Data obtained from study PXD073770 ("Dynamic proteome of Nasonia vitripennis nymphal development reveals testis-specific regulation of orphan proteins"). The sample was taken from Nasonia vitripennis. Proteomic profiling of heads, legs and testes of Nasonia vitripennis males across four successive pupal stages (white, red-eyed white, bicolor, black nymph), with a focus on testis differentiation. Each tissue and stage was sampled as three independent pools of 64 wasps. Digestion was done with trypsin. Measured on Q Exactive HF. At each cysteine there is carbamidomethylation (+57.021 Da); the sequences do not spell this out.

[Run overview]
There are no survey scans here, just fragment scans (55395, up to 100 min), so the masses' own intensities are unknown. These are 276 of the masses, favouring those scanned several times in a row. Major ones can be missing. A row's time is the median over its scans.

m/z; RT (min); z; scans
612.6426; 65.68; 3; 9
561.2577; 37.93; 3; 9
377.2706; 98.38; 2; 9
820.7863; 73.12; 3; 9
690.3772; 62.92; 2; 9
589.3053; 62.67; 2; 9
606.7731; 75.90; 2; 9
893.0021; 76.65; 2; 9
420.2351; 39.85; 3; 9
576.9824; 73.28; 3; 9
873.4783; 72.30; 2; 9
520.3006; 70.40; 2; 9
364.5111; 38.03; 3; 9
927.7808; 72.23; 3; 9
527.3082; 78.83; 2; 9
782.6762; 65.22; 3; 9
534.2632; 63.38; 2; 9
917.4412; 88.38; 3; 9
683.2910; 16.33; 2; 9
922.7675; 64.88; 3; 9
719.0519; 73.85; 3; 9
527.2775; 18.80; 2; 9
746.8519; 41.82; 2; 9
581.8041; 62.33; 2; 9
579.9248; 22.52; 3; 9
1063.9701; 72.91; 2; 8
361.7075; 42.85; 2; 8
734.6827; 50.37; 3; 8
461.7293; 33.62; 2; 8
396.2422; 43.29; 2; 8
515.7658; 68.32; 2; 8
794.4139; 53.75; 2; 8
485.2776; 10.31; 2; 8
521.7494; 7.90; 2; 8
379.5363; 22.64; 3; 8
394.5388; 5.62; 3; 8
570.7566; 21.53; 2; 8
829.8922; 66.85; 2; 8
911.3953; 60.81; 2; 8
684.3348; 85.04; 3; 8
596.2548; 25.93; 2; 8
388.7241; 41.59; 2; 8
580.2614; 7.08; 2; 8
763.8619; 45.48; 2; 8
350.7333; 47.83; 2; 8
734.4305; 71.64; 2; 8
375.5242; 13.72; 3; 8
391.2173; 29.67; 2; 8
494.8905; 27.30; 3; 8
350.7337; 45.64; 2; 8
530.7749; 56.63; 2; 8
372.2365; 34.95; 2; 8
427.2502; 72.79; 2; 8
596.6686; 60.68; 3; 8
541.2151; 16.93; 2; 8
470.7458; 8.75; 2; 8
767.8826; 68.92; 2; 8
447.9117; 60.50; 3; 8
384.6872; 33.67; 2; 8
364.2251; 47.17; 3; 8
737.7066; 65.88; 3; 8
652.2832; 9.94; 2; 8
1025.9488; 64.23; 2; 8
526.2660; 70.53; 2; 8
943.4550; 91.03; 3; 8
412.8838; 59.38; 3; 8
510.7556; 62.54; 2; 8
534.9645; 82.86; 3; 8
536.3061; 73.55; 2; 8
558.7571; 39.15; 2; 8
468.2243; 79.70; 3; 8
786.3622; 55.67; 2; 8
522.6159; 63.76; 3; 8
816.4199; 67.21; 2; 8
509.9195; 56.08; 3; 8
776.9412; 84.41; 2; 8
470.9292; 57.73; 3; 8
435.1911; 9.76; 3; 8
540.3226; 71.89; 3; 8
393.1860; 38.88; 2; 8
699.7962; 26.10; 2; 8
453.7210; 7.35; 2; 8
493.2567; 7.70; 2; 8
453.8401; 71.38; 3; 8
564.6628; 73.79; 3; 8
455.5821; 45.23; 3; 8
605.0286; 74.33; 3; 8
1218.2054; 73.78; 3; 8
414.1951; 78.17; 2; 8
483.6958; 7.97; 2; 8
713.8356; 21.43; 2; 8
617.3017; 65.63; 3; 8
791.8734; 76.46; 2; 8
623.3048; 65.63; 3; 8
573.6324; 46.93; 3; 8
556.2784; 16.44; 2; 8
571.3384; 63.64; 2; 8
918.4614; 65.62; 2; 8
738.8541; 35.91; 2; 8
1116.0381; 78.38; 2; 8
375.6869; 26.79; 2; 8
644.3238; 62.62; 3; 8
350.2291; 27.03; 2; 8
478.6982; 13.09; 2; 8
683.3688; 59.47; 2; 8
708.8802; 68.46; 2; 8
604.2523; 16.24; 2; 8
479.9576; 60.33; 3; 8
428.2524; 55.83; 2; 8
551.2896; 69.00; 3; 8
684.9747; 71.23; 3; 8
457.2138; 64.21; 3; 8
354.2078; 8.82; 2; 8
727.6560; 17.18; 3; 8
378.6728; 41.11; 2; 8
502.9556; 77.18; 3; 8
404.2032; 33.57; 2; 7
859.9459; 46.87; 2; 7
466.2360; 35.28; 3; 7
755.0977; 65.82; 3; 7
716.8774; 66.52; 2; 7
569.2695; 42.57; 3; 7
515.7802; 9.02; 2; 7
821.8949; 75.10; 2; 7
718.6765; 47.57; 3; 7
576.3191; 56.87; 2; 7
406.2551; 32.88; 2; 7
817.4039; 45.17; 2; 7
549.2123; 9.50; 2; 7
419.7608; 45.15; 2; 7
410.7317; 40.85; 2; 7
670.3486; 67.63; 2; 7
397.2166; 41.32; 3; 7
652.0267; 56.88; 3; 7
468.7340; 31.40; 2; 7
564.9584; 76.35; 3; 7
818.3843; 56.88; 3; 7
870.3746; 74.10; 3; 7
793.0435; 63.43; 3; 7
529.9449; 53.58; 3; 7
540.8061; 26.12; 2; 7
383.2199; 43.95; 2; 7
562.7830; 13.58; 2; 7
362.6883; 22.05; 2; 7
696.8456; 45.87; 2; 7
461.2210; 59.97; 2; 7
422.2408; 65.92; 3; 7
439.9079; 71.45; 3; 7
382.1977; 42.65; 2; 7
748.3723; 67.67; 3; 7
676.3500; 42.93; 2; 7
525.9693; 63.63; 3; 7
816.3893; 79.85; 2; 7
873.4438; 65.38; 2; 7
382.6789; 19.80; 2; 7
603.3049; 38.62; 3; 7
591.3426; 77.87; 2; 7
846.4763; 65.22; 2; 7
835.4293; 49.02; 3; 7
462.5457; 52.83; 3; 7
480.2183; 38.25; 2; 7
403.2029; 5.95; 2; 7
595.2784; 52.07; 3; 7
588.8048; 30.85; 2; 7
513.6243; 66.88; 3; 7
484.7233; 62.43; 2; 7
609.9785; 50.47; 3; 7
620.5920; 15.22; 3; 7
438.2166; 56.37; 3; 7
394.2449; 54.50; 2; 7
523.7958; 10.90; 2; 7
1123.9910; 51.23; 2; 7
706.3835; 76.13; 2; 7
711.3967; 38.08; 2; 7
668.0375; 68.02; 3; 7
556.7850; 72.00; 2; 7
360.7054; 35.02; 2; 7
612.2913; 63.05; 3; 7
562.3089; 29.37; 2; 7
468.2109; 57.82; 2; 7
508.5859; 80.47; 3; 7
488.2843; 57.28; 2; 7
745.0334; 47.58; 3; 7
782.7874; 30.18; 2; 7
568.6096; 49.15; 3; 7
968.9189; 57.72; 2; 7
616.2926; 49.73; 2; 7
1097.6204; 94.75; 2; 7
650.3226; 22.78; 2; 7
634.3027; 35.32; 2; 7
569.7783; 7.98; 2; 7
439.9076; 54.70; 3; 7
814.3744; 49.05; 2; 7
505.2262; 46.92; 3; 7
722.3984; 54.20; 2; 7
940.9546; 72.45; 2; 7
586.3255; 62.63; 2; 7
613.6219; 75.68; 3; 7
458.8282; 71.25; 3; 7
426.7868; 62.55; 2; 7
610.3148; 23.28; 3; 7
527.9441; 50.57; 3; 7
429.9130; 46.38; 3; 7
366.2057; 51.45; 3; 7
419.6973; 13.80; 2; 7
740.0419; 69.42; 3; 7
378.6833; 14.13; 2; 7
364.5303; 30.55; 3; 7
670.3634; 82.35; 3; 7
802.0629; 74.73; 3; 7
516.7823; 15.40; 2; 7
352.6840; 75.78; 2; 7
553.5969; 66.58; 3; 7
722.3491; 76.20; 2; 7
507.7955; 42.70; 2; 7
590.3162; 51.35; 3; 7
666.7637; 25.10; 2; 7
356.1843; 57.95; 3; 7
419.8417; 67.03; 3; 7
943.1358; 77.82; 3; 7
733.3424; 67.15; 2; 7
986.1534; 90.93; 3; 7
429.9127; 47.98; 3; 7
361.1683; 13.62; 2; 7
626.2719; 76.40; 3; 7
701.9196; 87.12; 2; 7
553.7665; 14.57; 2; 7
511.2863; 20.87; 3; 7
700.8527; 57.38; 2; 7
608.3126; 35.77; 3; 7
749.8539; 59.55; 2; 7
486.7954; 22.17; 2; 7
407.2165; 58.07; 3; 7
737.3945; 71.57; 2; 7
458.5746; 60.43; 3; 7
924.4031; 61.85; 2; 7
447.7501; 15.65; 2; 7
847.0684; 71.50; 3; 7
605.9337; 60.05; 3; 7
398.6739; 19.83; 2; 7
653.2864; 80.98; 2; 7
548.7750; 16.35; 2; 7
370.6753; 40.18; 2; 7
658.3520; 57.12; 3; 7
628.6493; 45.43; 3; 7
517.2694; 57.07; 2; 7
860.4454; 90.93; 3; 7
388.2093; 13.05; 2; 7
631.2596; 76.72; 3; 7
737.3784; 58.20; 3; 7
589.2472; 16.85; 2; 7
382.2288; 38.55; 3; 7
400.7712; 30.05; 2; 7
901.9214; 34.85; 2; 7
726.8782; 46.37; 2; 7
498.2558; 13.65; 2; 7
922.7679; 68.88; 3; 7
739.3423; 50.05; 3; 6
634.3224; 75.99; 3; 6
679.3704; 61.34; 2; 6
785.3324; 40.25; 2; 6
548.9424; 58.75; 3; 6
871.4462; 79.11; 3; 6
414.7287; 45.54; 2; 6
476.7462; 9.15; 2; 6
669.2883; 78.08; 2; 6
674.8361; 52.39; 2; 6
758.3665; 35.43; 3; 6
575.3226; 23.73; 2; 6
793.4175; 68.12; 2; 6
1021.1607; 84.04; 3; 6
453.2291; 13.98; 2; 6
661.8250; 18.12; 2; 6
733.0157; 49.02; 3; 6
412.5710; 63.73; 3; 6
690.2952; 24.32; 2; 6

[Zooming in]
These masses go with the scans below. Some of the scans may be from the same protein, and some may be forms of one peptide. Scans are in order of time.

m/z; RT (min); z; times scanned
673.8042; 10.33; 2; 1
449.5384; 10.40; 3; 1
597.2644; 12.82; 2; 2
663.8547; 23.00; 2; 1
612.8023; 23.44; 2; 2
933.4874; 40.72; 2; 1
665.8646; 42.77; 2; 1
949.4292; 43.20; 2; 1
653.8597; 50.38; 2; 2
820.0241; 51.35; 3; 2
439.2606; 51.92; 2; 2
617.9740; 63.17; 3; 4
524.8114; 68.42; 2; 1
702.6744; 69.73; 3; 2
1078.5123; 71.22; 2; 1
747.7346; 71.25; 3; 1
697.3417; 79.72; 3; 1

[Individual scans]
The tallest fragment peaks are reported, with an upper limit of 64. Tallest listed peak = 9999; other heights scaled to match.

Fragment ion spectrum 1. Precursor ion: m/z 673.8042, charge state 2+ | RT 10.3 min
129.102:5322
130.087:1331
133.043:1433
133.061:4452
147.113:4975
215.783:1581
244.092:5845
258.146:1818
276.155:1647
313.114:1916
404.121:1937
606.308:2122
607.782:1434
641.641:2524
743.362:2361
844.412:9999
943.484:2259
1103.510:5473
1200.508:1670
Matched peaks:
* 147.11 = y1
* 276.16 = y2
* 606.31 = y6
* 743.36 = y7
* 844.41 = y8
* 943.48 = y9
* 1103.51 = y10
* 244.09 = b2
* 404.12 = b3
* 1200.51 = b11
* 129.10 = y1-H2O
* 130.09 = y1-NH3
* 258.15 = y2-H2O
* 607.78 = y11-NH3 2+
* 133.04 = Imm-C(cam)
Leading candidate: DQCVTHSGSVEK
Match confidence: 0.99
Protein: Golgi membrane protein 1 (A0A7M7Q4P0)

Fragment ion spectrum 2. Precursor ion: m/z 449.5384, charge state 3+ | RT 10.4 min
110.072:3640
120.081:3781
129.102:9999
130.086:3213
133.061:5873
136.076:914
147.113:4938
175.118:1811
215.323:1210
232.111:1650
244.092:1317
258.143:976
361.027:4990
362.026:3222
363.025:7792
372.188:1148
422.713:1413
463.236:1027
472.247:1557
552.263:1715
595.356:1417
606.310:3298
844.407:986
The same neutral mass as scan 1, in a different charge state and at about the same time. Shared peaks include that scan's b2, y1 and y6.
Matched peaks:
* 147.11 = y1
* 606.31 = y6
* 372.19 = y7 2+
* 422.71 = y8 2+
* 472.25 = y9 2+
* 552.26 = y10 2+
* 244.09 = b2
* 129.10 = y1-H2O
* 130.09 = y1-NH3
* 258.14 = y2-H2O
* 110.07 = Imm-H
Leading candidate: DQCVTHSGSVEK
Match confidence: 0.99
Protein: Golgi membrane protein 1 (A0A7M7Q4P0)

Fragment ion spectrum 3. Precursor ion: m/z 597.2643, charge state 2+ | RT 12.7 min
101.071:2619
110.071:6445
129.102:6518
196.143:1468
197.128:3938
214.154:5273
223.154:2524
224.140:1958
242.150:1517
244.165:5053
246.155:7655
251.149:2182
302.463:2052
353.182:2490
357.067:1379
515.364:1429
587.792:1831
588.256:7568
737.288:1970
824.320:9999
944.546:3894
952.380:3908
Matched peaks:
* 246.16 = y2
* 737.29 = y6
* 824.32 = y7
* 952.38 = y8
* 242.15 = b2
* 224.14 = b2-H2O
* 353.18 = b3-NH3
* 101.07 = a1
* 214.15 = a2
* 588.26 = p-H2O 2+
Leading candidate: QLQSCTDDAR
Match confidence: 0.90
Protein: Golgi membrane protein 1 (A0A7M7Q4P0)

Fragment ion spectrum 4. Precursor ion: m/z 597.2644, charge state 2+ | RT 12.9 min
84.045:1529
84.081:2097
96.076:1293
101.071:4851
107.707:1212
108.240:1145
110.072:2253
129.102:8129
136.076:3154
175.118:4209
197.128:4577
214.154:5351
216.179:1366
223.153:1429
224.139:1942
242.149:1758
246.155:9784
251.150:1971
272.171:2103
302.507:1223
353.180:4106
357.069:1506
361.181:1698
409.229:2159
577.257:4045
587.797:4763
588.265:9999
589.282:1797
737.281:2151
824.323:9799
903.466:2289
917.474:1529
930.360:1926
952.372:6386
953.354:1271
The same precursor as scan 3 and at about the same time. Recurring here: scan 3's b2, y2, y6, y7 and y8.
Matched peaks:
* 175.12 = y1
* 246.16 = y2
* 361.18 = y3
* 577.26 = y5
* 737.28 = y6
* 824.32 = y7
* 952.37 = y8
* 242.15 = b2
* 224.14 = b2-H2O
* 353.18 = b3-NH3
* 930.36 = b8-H2O
* 101.07 = a1
* 214.15 = a2
* 588.27 = p-H2O 2+
* 84.05 = Imm-Q-NH3
Leading candidate: QLQSCTDDAR
Match confidence: 0.99
Protein: Golgi membrane protein 1 (A0A7M7Q4P0)

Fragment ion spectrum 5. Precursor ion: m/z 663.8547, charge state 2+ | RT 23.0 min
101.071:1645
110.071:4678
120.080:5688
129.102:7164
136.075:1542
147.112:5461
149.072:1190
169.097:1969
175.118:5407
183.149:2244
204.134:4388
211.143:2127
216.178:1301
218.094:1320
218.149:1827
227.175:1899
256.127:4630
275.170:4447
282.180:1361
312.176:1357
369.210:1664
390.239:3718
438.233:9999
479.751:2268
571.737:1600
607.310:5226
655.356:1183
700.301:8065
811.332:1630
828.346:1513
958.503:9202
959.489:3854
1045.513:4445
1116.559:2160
Matched peaks:
* 147.11 = y1
* 218.15 = y2
* 479.75 = y9 2+
* 1045.51 = y10
* 1116.56 = y11
* 607.31 = y12 2+
* 211.14 = b2
* 282.18 = b3
* 369.21 = b4
* 129.10 = y1-H2O
* 183.15 = a2
* 256.13 = int PAS
* 101.07 = Imm-Q
Leading candidate: LPASPQTSNNVAK
Match confidence: 0.99
Protein: C2HC/C3H-type domain-containing protein (A0A7M7PYD8)

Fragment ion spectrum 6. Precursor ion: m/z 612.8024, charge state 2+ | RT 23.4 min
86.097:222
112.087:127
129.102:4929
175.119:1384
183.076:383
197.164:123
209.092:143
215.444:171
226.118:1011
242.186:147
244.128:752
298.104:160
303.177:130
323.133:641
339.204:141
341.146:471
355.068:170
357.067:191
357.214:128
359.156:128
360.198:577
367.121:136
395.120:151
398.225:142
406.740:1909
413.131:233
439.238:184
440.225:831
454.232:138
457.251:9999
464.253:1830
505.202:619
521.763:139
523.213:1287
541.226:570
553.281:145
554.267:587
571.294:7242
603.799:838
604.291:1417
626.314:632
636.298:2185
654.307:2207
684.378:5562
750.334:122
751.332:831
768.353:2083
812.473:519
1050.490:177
Matched peaks:
* 175.12 = y1
* 303.18 = y2
* 360.20 = y3
* 457.25 = y4
* 571.29 = y5
* 684.38 = y6
* 812.47 = y7
* 406.74 = y7 2+
* 464.25 = y8 2+
* 521.76 = y9 2+
* 183.08 = b2
* 298.10 = b3
* 413.13 = b4
* 541.23 = b5
* 654.31 = b6
* 768.35 = b7
* 1050.49 = b10
* 439.24 = y4-H2O
* 440.23 = y4-NH3
* 554.27 = y5-NH3
* 398.23 = y7-NH3 2+
* 395.12 = b4-H2O
* 523.21 = b5-H2O
* 636.30 = b6-H2O
* 750.33 = b7-H2O
* 751.33 = b7-NH3
* 626.31 = a6
* 603.80 = p-H2O 2+
* 604.29 = p-NH3 2+
* 242.19 = int KL
* 244.13 = int DK
* 357.21 = int DKL
* 359.16 = int DDK
* 86.10 = Imm-L/I
* 112.09 = Imm-R-NH3
Leading candidate: (-17.03)-QADDKLNPGQR
Match confidence: 0.99
Protein: Major facilitator superfamily (MFS) profile domain-containing protein (100123270, A0A7M7IV17)

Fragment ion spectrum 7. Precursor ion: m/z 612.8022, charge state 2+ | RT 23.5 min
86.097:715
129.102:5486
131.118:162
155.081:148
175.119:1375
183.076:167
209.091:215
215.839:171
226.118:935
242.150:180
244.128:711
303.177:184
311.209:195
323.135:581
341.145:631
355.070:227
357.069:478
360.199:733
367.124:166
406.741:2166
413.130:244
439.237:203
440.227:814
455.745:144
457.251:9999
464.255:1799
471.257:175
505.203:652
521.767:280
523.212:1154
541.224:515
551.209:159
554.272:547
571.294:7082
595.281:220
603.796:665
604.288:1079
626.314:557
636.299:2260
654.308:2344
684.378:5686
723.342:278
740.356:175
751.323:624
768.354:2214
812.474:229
The same precursor as scan 6 and at about the same time. Recurring here: scan 6's y3, y4, y5, y6, y7, y7 2+, y8 2+ and y9 2+.
Matched peaks:
* 175.12 = y1
* 303.18 = y2
* 360.20 = y3
* 457.25 = y4
* 571.29 = y5
* 684.38 = y6
* 812.47 = y7
* 406.74 = y7 2+
* 464.26 = y8 2+
* 521.77 = y9 2+
* 183.08 = b2
* 413.13 = b4
* 541.22 = b5
* 654.31 = b6
* 768.35 = b7
* 440.23 = y4-NH3
* 554.27 = y5-NH3
* 455.75 = y8-NH3 2+
* 523.21 = b5-H2O
* 636.30 = b6-H2O
* 751.32 = b7-NH3
* 155.08 = a2
* 626.31 = a6
* 740.36 = a7
* 603.80 = p-H2O 2+
* 604.29 = p-NH3 2+
* 244.13 = int DK
* 471.26 = int DKLN
* 86.10 = Imm-L/I
Leading candidate: (-17.03)-QADDKLNPGQR
Match confidence: 0.99
Protein: Major facilitator superfamily (MFS) profile domain-containing protein (100123270, A0A7M7IV17)

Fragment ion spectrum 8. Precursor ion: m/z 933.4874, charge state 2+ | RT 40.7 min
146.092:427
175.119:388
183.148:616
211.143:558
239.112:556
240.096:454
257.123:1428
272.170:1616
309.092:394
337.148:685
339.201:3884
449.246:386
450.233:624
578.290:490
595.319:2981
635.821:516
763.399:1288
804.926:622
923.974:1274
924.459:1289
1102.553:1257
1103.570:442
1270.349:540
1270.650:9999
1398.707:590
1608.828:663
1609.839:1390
Matched peaks:
* 175.12 = y1
* 272.17 = y2
* 635.82 = y13 2+
* 1398.71 = y14
* 1608.83 = y16
* 804.93 = y16 2+
* 257.12 = b2
* 595.32 = b5
* 763.40 = b7
* 1102.55 = b11
* 1270.65 = b13
* 239.11 = b2-H2O
* 240.10 = b2-NH3
* 337.15 = b3-NH3
* 449.25 = b4-H2O
* 450.23 = b4-NH3
* 578.29 = b5-NH3
* 923.97 = p-H2O 2+
* 924.46 = p-NH3 2+
* 183.15 = int PL-CO
* 211.14 = int PL
* 339.20 = int QPL
* 1609.84 = y16 isotope
Leading candidate: QQPLQPAGPANPAPPEPR with an M+1 precursor
Match confidence: 0.90
Protein: C2HC/C3H-type domain-containing protein (A0A7M7PYD8)

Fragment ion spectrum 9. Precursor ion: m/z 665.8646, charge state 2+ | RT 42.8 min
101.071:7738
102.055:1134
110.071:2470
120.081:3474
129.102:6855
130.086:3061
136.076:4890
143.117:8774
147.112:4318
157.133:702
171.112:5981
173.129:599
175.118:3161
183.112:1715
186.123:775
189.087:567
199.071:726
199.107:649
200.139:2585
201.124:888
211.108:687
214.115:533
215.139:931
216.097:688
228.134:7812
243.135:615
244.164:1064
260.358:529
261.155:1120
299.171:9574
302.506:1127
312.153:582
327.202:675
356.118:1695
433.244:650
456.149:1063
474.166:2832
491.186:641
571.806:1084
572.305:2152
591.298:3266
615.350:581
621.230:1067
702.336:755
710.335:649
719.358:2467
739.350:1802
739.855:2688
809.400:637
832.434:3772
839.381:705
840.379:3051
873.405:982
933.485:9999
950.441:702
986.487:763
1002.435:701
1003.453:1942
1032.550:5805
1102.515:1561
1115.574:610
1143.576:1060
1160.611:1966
Matched peaks:
* 147.11 = y1
* 591.30 = y5
* 719.36 = y6
* 832.43 = y7
* 933.49 = y8
* 1032.55 = y9
* 1160.61 = y10
* 171.11 = b2
* 299.17 = b3
* 129.10 = y1-H2O
* 130.09 = y1-NH3
* 702.34 = y6-NH3
* 1143.58 = y10-NH3
* 571.81 = y10-H2O 2+
* 143.12 = a2
* 173.13 = int VT-CO
* 183.11 = int VT-H2O
* 200.14 = int VQ-CO
* 201.12 = int VT
* 215.14 = int TL
* 228.13 = int VQ
* 327.20 = int VQV
* 101.07 = Imm-Q
* 102.06 = Imm-E
Leading candidate: AVQVTLQTDEVK
Match confidence: 0.99
Protein: Band 7 domain-containing protein (A0A7M7PXH6)

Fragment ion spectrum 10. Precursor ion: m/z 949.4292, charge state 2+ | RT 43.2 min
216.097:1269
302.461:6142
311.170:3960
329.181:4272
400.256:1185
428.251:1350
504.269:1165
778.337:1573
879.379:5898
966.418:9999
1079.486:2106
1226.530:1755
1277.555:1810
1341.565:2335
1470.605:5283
Matched peaks:
* 504.27 = y4
* 778.34 = y6
* 879.38 = y7
* 966.42 = y8
* 1079.49 = y9
* 1226.53 = y10
* 1341.57 = y11
* 1470.61 = y12
* 329.18 = b3
* 428.25 = b4
* 311.17 = b3-H2O
* 400.26 = a4
* 216.10 = int SQ
Leading candidate: LSQVEDM(+15.99)LSTCNEEVK
Match confidence: 0.99
Protein: Golgi membrane protein 1 (A0A7M7Q4P0)

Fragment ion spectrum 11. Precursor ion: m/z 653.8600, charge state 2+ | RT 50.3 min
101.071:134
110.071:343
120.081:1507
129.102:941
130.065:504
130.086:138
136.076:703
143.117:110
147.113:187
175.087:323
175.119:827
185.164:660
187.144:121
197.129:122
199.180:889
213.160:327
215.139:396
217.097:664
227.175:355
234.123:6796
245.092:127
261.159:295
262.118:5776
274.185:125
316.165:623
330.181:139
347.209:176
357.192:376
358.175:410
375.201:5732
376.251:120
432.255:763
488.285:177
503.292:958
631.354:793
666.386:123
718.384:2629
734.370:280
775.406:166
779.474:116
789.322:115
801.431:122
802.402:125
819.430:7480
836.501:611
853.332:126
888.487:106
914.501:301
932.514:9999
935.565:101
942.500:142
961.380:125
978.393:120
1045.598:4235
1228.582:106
Matched peaks:
* 175.12 = y1
* 274.19 = y2
* 432.26 = y4
* 503.29 = y5
* 631.35 = y6
* 718.38 = y7
* 819.43 = y8
* 932.51 = y9
* 1045.60 = y10
* 262.12 = b2
* 375.20 = b3
* 488.29 = b4
* 802.40 = y8-NH3
* 914.50 = y9-H2O
* 245.09 = b2-NH3
* 357.19 = b3-H2O
* 358.18 = b3-NH3
* 234.12 = a2
* 347.21 = a3
* 187.14 = int IT-CO
* 197.13 = int IT-H2O
* 199.18 = int II-CO
* 215.14 = int IT
* 227.18 = int II
* 261.16 = int FI
* 101.07 = Imm-Q
* 120.08 = Imm-F
Leading candidate: NFIITSQAGTVR
Match confidence: 0.99
Protein: Major facilitator superfamily (MFS) profile domain-containing protein (100123270, A0A7M7IV17)

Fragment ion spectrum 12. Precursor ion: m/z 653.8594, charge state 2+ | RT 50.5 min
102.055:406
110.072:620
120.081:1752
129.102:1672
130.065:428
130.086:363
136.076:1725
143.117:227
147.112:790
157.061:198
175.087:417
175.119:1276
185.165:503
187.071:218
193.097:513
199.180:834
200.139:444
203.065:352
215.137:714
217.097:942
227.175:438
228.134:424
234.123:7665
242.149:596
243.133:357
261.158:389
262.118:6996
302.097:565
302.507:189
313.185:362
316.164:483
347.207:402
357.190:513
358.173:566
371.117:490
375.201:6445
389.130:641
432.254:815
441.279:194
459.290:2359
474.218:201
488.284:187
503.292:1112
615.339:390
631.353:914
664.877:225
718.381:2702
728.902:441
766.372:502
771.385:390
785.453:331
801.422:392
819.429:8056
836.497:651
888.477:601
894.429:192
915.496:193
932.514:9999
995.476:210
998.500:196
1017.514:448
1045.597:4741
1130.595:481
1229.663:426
The same precursor as scan 11 and at about the same time. Recurring here: scan 11's y1, y4, y5, y6, y7, y8, y9 and y10.
Matched peaks:
* 175.12 = y1
* 432.25 = y4
* 503.29 = y5
* 631.35 = y6
* 718.38 = y7
* 819.43 = y8
* 932.51 = y9
* 1045.60 = y10
* 262.12 = b2
* 375.20 = b3
* 488.28 = b4
* 801.42 = y8-H2O
* 357.19 = b3-H2O
* 358.17 = b3-NH3
* 234.12 = a2
* 347.21 = a3
* 199.18 = int II-CO
* 215.14 = int IT
* 227.18 = int II
* 261.16 = int FI
* 120.08 = Imm-F
Leading candidate: NFIITSQAGTVR
Match confidence: 0.99
Protein: Major facilitator superfamily (MFS) profile domain-containing protein (100123270, A0A7M7IV17)

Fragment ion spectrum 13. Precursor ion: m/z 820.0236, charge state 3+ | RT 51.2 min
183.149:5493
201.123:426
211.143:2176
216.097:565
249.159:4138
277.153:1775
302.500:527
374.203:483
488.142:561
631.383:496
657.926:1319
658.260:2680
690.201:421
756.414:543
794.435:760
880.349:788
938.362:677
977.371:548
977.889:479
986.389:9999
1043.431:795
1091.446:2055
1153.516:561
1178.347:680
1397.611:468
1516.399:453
Matched peaks:
* 631.38 = y5
* 794.44 = y6
* 1153.52 = y9
* 1397.61 = y11
* 880.35 = y14 2+
* 986.39 = y16 2+
* 1091.45 = y18 2+
* 277.15 = b2
* 374.20 = b3
* 977.37 = y16-H2O 2+
* 977.89 = y16-NH3 2+
* 1043.43 = b9-H2O
* 249.16 = a2
* 183.15 = int PL-CO
* 211.14 = int PL
* 488.14 = int PDCD
* 690.20 = int PDCDSD
Leading candidate: IYPLPDCDSDEDEDYKEQVK
Match confidence: 0.90
Protein: Septin (100114230, A0A7M7M2C1)

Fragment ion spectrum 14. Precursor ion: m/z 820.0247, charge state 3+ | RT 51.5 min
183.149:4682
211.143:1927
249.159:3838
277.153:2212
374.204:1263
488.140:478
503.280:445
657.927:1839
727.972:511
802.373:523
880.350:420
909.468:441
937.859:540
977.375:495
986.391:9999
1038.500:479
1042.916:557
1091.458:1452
The same precursor as scan 13 and at about the same time. Recurring here: scan 13's b2, b3, y14 2+, y16 2+ and y18 2+.
Matched peaks:
* 503.28 = y4
* 909.47 = y7
* 1038.50 = y8
* 880.35 = y14 2+
* 937.86 = y15 2+
* 986.39 = y16 2+
* 1091.46 = y18 2+
* 727.97 = y18 3+
* 277.15 = b2
* 374.20 = b3
* 1042.92 = b17 2+
* 977.38 = y16-H2O 2+
* 249.16 = a2
* 183.15 = int PL-CO
* 211.14 = int PL
* 488.14 = int PDCD
Leading candidate: IYPLPDCDSDEDEDYKEQVK
Match confidence: 0.90
Protein: Septin (100114230, A0A7M7M2C1)

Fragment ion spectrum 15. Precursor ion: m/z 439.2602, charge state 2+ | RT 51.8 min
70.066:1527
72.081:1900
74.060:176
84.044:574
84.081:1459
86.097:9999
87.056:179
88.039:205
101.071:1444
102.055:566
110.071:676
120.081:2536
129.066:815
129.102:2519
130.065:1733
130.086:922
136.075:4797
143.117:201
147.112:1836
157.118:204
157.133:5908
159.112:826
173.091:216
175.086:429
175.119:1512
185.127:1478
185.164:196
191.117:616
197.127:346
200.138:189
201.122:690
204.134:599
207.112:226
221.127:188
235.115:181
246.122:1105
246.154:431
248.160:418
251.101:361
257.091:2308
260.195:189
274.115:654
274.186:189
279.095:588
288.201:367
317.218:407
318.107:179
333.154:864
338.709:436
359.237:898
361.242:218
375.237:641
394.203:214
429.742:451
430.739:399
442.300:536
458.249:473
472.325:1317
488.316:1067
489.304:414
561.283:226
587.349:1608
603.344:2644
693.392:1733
Matched peaks:
* 147.11 = y1
* 248.16 = y2
* 361.24 = y3
* 489.30 = y4
* 693.39 = y6
* 185.13 = b2
* 129.10 = y1-H2O
* 130.09 = y1-NH3
* 157.13 = a2
* 333.15 = int GFQ
* 74.06 = Imm-T
* 84.04 = Imm-Q-NH3
* 84.08 = Imm-K-NH3
* 86.10 = Imm-L/I
* 101.07 = Imm-Q
* 120.08 = Imm-F
Leading candidate: ALGFQLTK
Match confidence: 0.99
Protein: Major facilitator superfamily (MFS) profile domain-containing protein (100123270, A0A7M7IV17)

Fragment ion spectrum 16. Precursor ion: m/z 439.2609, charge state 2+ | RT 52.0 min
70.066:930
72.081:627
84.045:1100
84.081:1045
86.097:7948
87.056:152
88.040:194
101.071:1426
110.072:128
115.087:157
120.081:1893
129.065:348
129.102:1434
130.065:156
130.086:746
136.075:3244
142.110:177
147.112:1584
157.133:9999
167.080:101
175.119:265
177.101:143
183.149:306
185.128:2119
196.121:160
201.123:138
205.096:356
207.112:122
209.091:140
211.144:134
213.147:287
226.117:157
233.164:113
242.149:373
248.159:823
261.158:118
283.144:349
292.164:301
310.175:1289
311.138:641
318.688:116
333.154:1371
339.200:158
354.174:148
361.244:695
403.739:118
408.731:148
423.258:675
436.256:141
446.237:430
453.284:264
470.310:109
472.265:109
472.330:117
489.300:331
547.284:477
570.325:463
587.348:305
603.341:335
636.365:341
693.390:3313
Same precursor as scan 15 and at about the same time. The peaks in common include scan 15's b2, y1, y2, y3, y4 and y6.
Matched peaks:
* 147.11 = y1
* 248.16 = y2
* 361.24 = y3
* 489.30 = y4
* 636.37 = y5
* 318.69 = y5 2+
* 693.39 = y6
* 403.74 = y7 2+
* 185.13 = b2
* 242.15 = b3
* 129.10 = y1-H2O
* 130.09 = y1-NH3
* 310.18 = y5-NH3 2+
* 157.13 = a2
* 177.10 = int GF-CO
* 205.10 = int GF
* 333.15 = int GFQ
* 446.24 = int LGFQ
* 84.05 = Imm-Q-NH3
* 84.08 = Imm-K-NH3
* 86.10 = Imm-L/I
* 101.07 = Imm-Q
* 120.08 = Imm-F
Leading candidate: ALGFQLTK
Match confidence: 0.99
Protein: Major facilitator superfamily (MFS) profile domain-containing protein (100123270, A0A7M7IV17)

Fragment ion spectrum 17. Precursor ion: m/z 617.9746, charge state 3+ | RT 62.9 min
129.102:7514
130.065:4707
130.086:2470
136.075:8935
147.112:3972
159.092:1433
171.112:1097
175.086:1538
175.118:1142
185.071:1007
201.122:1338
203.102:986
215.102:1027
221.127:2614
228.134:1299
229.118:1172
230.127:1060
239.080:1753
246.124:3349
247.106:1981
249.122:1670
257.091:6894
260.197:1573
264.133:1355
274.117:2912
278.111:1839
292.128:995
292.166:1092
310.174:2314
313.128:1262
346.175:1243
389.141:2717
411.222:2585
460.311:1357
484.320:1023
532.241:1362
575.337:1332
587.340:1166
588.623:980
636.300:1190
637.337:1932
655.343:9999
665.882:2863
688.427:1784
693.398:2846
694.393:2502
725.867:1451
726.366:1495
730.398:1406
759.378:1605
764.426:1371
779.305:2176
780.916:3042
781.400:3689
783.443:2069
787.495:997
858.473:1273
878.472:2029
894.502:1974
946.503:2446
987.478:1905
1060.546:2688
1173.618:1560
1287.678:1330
Matched peaks: none made
Leading candidate: unidentified

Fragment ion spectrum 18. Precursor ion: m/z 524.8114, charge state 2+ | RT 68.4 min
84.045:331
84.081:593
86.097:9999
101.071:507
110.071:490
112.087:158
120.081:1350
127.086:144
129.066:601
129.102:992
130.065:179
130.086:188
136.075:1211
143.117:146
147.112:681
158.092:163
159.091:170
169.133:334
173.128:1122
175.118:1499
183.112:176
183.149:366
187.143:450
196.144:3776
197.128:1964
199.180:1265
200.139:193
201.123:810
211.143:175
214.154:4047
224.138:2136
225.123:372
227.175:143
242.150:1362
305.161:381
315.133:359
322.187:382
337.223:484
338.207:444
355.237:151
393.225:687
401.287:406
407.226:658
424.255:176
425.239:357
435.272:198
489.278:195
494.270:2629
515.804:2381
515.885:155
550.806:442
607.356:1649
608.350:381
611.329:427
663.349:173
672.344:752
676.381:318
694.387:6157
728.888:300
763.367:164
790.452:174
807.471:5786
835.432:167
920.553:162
Matched peaks:
* 175.12 = y1
* 322.19 = y2
* 393.23 = y3
* 494.27 = y4
* 607.36 = y5
* 694.39 = y6
* 807.47 = y7
* 920.55 = y8
* 242.15 = b2
* 355.24 = b3
* 158.09 = y1-NH3
* 305.16 = y2-NH3
* 676.38 = y6-H2O
* 790.45 = y7-NH3
* 224.14 = b2-H2O
* 225.12 = b2-NH3
* 337.22 = b3-H2O
* 338.21 = b3-NH3
* 424.26 = b4-H2O
* 425.24 = b4-NH3
* 101.07 = a1
* 214.15 = a2
* 515.80 = p-H2O 2+
* 173.13 = int IS-CO
* 183.11 = int IS-H2O
* 199.18 = int II-CO
* 201.12 = int IS
* 227.18 = int II
* 84.05 = Imm-Q-NH3
* 86.10 = Imm-L/I
* 112.09 = Imm-R-NH3
* 120.08 = Imm-F
Leading candidate: QIISLTAFR
Match confidence: 0.99
Protein: Major facilitator superfamily (MFS) profile domain-containing protein (100123270, A0A7M7IV17)

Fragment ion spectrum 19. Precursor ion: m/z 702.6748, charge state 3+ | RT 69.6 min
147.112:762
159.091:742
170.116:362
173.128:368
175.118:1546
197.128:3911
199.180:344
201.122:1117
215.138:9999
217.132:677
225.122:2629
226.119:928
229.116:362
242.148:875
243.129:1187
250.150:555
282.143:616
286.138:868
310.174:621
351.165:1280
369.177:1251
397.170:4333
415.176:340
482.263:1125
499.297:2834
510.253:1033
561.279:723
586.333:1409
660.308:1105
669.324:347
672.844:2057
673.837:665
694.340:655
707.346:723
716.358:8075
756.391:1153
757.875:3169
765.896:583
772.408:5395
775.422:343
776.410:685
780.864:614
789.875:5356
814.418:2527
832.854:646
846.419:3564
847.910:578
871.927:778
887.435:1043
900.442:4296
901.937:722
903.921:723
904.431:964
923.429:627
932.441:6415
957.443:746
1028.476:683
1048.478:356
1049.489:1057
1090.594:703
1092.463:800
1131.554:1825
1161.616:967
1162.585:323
Matched peaks:
* 175.12 = y1
* 499.30 = y4
* 250.15 = y4 2+
* 586.33 = y5
* 772.41 = y6
* 887.44 = y7
* 1131.55 = y9
* 672.84 = y11 2+
* 716.36 = y12 2+
* 789.88 = y13 2+
* 846.42 = y14 2+
* 932.44 = y16 2+
* 415.18 = b4
* 707.35 = y12-H2O 2+
* 757.88 = y13-CH4SO 2+
* 780.86 = y13-H2O 2+
* 814.42 = y14-CH4SO 2+
* 900.44 = y16-CH4SO 2+
* 923.43 = y16-H2O 2+
* 225.12 = b2-H2O
* 282.14 = b3-H2O
* 397.17 = b4-H2O
* 510.25 = b5-H2O
* 957.44 = b9-H2O
* 215.14 = a2
* 201.12 = int DL-CO
* 226.12 = int PQ
* 229.12 = int DL
* 286.14 = int IGD
* 159.09 = Imm-W
Leading candidate: EIGDLM(+15.99)SGRPFDWSPQVR
Match confidence: 0.99
Protein: Major facilitator superfamily (MFS) profile domain-containing protein (100123270, A0A7M7IV17)

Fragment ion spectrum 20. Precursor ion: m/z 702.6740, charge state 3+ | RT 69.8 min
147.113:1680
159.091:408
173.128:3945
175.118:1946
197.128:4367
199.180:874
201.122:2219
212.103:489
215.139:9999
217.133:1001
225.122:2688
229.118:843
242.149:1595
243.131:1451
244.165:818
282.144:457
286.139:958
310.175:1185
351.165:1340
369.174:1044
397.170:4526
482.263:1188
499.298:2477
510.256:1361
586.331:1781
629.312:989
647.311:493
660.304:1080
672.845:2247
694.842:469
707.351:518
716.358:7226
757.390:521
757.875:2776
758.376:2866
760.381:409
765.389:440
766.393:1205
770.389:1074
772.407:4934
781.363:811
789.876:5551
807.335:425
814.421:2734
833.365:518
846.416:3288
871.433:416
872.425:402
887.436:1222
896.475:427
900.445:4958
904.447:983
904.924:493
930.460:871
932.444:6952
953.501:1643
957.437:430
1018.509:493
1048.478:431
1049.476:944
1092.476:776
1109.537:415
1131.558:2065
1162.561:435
The same precursor as scan 19 and at about the same time. The peaks in common include scan 19's y6, y7, y9, y11 2+, y12 2+, y13 2+, y14 2+ and y16 2+.
Matched peaks:
* 175.12 = y1
* 499.30 = y4
* 586.33 = y5
* 772.41 = y6
* 887.44 = y7
* 1131.56 = y9
* 672.85 = y11 2+
* 716.36 = y12 2+
* 789.88 = y13 2+
* 846.42 = y14 2+
* 932.44 = y16 2+
* 243.13 = b2
* 707.35 = y12-H2O 2+
* 757.88 = y13-CH4SO 2+
* 781.36 = y13-NH3 2+
* 814.42 = y14-CH4SO 2+
* 900.45 = y16-CH4SO 2+
* 225.12 = b2-H2O
* 282.14 = b3-H2O
* 397.17 = b4-H2O
* 510.26 = b5-H2O
* 957.44 = b9-H2O
* 215.14 = a2
* 201.12 = int DL-CO
* 229.12 = int DL
* 286.14 = int IGD
* 159.09 = Imm-W
* 758.38 = y13-CH4SO 2+ isotope
Leading candidate: EIGDLM(+15.99)SGRPFDWSPQVR
Match confidence: 0.99
Protein: Major facilitator superfamily (MFS) profile domain-containing protein (100123270, A0A7M7IV17)

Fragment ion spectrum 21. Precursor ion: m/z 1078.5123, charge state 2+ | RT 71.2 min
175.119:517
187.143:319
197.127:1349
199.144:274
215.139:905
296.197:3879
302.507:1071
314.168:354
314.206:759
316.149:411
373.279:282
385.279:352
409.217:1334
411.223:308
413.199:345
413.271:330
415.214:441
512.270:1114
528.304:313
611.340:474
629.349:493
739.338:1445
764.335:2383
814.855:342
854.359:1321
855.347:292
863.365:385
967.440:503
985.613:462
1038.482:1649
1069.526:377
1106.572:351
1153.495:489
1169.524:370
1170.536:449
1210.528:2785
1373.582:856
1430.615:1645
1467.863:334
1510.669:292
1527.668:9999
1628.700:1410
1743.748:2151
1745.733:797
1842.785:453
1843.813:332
Matched peaks:
* 175.12 = y1
* 409.22 = y3
* 739.34 = y6
* 854.36 = y7
* 967.44 = y8
* 1038.48 = y9
* 1153.50 = y10
* 1210.53 = y11
* 1373.58 = y12
* 1430.62 = y13
* 1527.67 = y14
* 764.34 = y14 2+
* 1628.70 = y15
* 814.86 = y15 2+
* 1743.75 = y16
* 1842.79 = y17
* 215.14 = b2
* 314.21 = b3
* 413.27 = b4
* 528.30 = b5
* 629.35 = b6
* 863.37 = y16-H2O 2+
* 197.13 = b2-H2O
* 296.20 = b3-H2O
* 611.34 = b6-H2O
* 187.14 = a2
* 385.28 = a4
* 199.14 = int VV
* 314.17 = int VVD
* 316.15 = int VDT
* 413.20 = int VDTP
* 415.21 = int TVVD
Leading candidate: LTVVDTPGYGDAIDNTDSFR
Match confidence: 0.99
Protein: Septin (100114230, A0A7M7M2C1)

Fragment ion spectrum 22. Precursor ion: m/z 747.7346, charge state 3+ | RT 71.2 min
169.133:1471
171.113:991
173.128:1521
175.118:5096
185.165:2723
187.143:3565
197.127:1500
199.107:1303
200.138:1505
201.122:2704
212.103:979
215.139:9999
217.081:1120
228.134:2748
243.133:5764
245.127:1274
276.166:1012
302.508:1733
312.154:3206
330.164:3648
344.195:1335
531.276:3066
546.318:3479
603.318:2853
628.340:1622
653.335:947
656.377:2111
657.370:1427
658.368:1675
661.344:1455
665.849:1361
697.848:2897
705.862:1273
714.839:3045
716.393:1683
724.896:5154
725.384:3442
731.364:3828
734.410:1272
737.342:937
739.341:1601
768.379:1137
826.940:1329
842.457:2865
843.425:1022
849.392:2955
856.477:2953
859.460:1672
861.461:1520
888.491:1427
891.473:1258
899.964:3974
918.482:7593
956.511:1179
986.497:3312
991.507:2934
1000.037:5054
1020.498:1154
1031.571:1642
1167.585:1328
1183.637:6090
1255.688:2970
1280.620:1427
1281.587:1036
Matched peaks:
* 546.32 = y5
* 661.34 = y6
* 861.46 = y8
* 918.48 = y9
* 1031.57 = y10
* 705.86 = y13 2+
* 899.96 = y16 2+
* 956.51 = y17 2+
* 1000.04 = y18 2+
* 243.13 = b2
* 330.16 = b3
* 628.34 = y12-H2O 2+
* 891.47 = y16-NH3 2+
* 991.51 = y18-NH3 2+
* 312.15 = b3-H2O
* 653.34 = b11-H2O 2+
* 725.38 = b13-H2O 2+
* 215.14 = a2
Leading candidate: LESLFLQHNQIGSLDGTLQK
Match confidence: 0.90
Protein: Uncharacterized protein (A0A7M7GEY7)

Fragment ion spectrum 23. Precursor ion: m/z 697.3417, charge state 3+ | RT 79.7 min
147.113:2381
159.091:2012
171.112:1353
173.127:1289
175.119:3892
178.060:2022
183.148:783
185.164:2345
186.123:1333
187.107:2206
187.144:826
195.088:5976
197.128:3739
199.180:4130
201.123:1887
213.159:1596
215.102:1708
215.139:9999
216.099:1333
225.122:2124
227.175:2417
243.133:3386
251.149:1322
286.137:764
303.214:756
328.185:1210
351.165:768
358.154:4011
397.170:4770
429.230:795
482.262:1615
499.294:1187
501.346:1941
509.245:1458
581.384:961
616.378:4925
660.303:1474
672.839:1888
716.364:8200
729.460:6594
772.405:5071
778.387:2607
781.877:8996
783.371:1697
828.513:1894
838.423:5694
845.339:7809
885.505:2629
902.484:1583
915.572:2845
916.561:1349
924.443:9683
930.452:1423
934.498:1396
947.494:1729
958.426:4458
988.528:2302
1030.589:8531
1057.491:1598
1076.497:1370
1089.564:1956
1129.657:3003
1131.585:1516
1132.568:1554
Relative to scan 20, this peptide measures about 16.00 Da lighter. The peaks in common include scan 20's b2, y1, y4, y6, y11 2+ and y12 2+. Shifted by that mass, divided by the ion's charge: scan 20's y13 2+ to 781.88, y14 2+ to 838.42, y16 2+ to 924.44.
Matched peaks:
* 175.12 = y1
* 499.29 = y4
* 772.41 = y6
* 672.84 = y11 2+
* 716.36 = y12 2+
* 781.88 = y13 2+
* 838.42 = y14 2+
* 924.44 = y16 2+
* 243.13 = b2
* 509.25 = y8-NH3 2+
* 225.12 = b2-H2O
* 397.17 = b4-H2O
* 215.14 = a2
* 286.14 = int IGD
* 159.09 = Imm-W
Leading candidate: EIGDLMSGRPFDWSPQVR
Match confidence: 0.90
Protein: Major facilitator superfamily (MFS) profile domain-containing protein (100123270, A0A7M7IV17)
Looks chimeric with: GHYTEGAELVDSVLDVVRK (3+, m/z 696.36): y1 147.11, b2 195.09, y2 303.21, y4 501.35, y5 616.38, y6 729.46, b8 845.34, b9 958.43, y9 1030.59, b10 1057.49, y10 1129.66

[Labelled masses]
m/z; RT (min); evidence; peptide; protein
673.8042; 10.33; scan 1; DQCVTHSGSVEK; Golgi membrane protein 1 (A0A7M7Q4P0)
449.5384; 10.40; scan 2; DQCVTHSGSVEK; Golgi membrane protein 1 (A0A7M7Q4P0)
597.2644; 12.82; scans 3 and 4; QLQSCTDDAR; Golgi membrane protein 1 (A0A7M7Q4P0)
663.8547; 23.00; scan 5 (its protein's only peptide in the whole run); LPASPQTSNNVAK; C2HC/C3H-type domain-containing protein (A0A7M7PYD8) (rests on one peptide)
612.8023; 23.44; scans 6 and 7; (-17.03)-QADDKLNPGQR; Major facilitator superfamily (MFS) profile domain-containing protein (A0A7M7IV17)
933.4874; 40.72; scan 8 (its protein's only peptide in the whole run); QQPLQPAGPANPAPPEPR with an M+1 precursor; C2HC/C3H-type domain-containing protein (A0A7M7PYD8) (rests on one peptide)
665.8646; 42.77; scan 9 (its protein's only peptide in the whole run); AVQVTLQTDEVK; Band 7 domain-containing protein (A0A7M7PXH6) (rests on one peptide)
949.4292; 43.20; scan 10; LSQVEDM(+15.99)LSTCNEEVK; Golgi membrane protein 1 (A0A7M7Q4P0)
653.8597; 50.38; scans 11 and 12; NFIITSQAGTVR; Major facilitator superfamily (MFS) profile domain-containing protein (A0A7M7IV17)
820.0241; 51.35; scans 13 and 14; IYPLPDCDSDEDEDYKEQVK; Septin (A0A7M7M2C1)
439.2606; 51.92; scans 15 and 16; ALGFQLTK; Major facilitator superfamily (MFS) profile domain-containing protein (A0A7M7IV17)
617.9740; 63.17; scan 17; unknown; -
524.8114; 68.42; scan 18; QIISLTAFR; Major facilitator superfamily (MFS) profile domain-containing protein (A0A7M7IV17)
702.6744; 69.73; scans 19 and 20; EIGDLM(+15.99)SGRPFDWSPQVR; Major facilitator superfamily (MFS) profile domain-containing protein (A0A7M7IV17)
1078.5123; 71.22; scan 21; LTVVDTPGYGDAIDNTDSFR; Septin (A0A7M7M2C1)
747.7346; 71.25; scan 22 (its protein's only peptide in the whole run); LESLFLQHNQIGSLDGTLQK; Uncharacterized protein (A0A7M7GEY7) (rests on one peptide)
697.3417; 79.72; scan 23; EIGDLMSGRPFDWSPQVR; Major facilitator superfamily (MFS) profile domain-containing protein (A0A7M7IV17)

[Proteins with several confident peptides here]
- Scans 1, 2, 3, 4 and 10: 3 peptides of Golgi membrane protein 1 (A0A7M7Q4P0). These scans cover residues 61-82 and 88-103 of its 247 residues.
- Scans 5 and 8: 2 peptides of C2HC/C3H-type domain-containing protein (A0A7M7PYD8). These scans cover residues 146-163 and 266-278 of its 1289 residues.
- Scans 6, 7, 11, 12, 15, 16, 18, 19, 20 and 23: 5 peptides of Major facilitator superfamily (MFS) profile domain-containing protein (100123270, A0A7M7IV17). These scans cover residues 107-135, 290-301, 349-356 and 386-394 of its 533 residues.
- Scans 13, 14 and 21: 2 peptides of Septin (100114230, A0A7M7M2C1). These scans cover residues 103-122 and 216-235 of its 365 residues.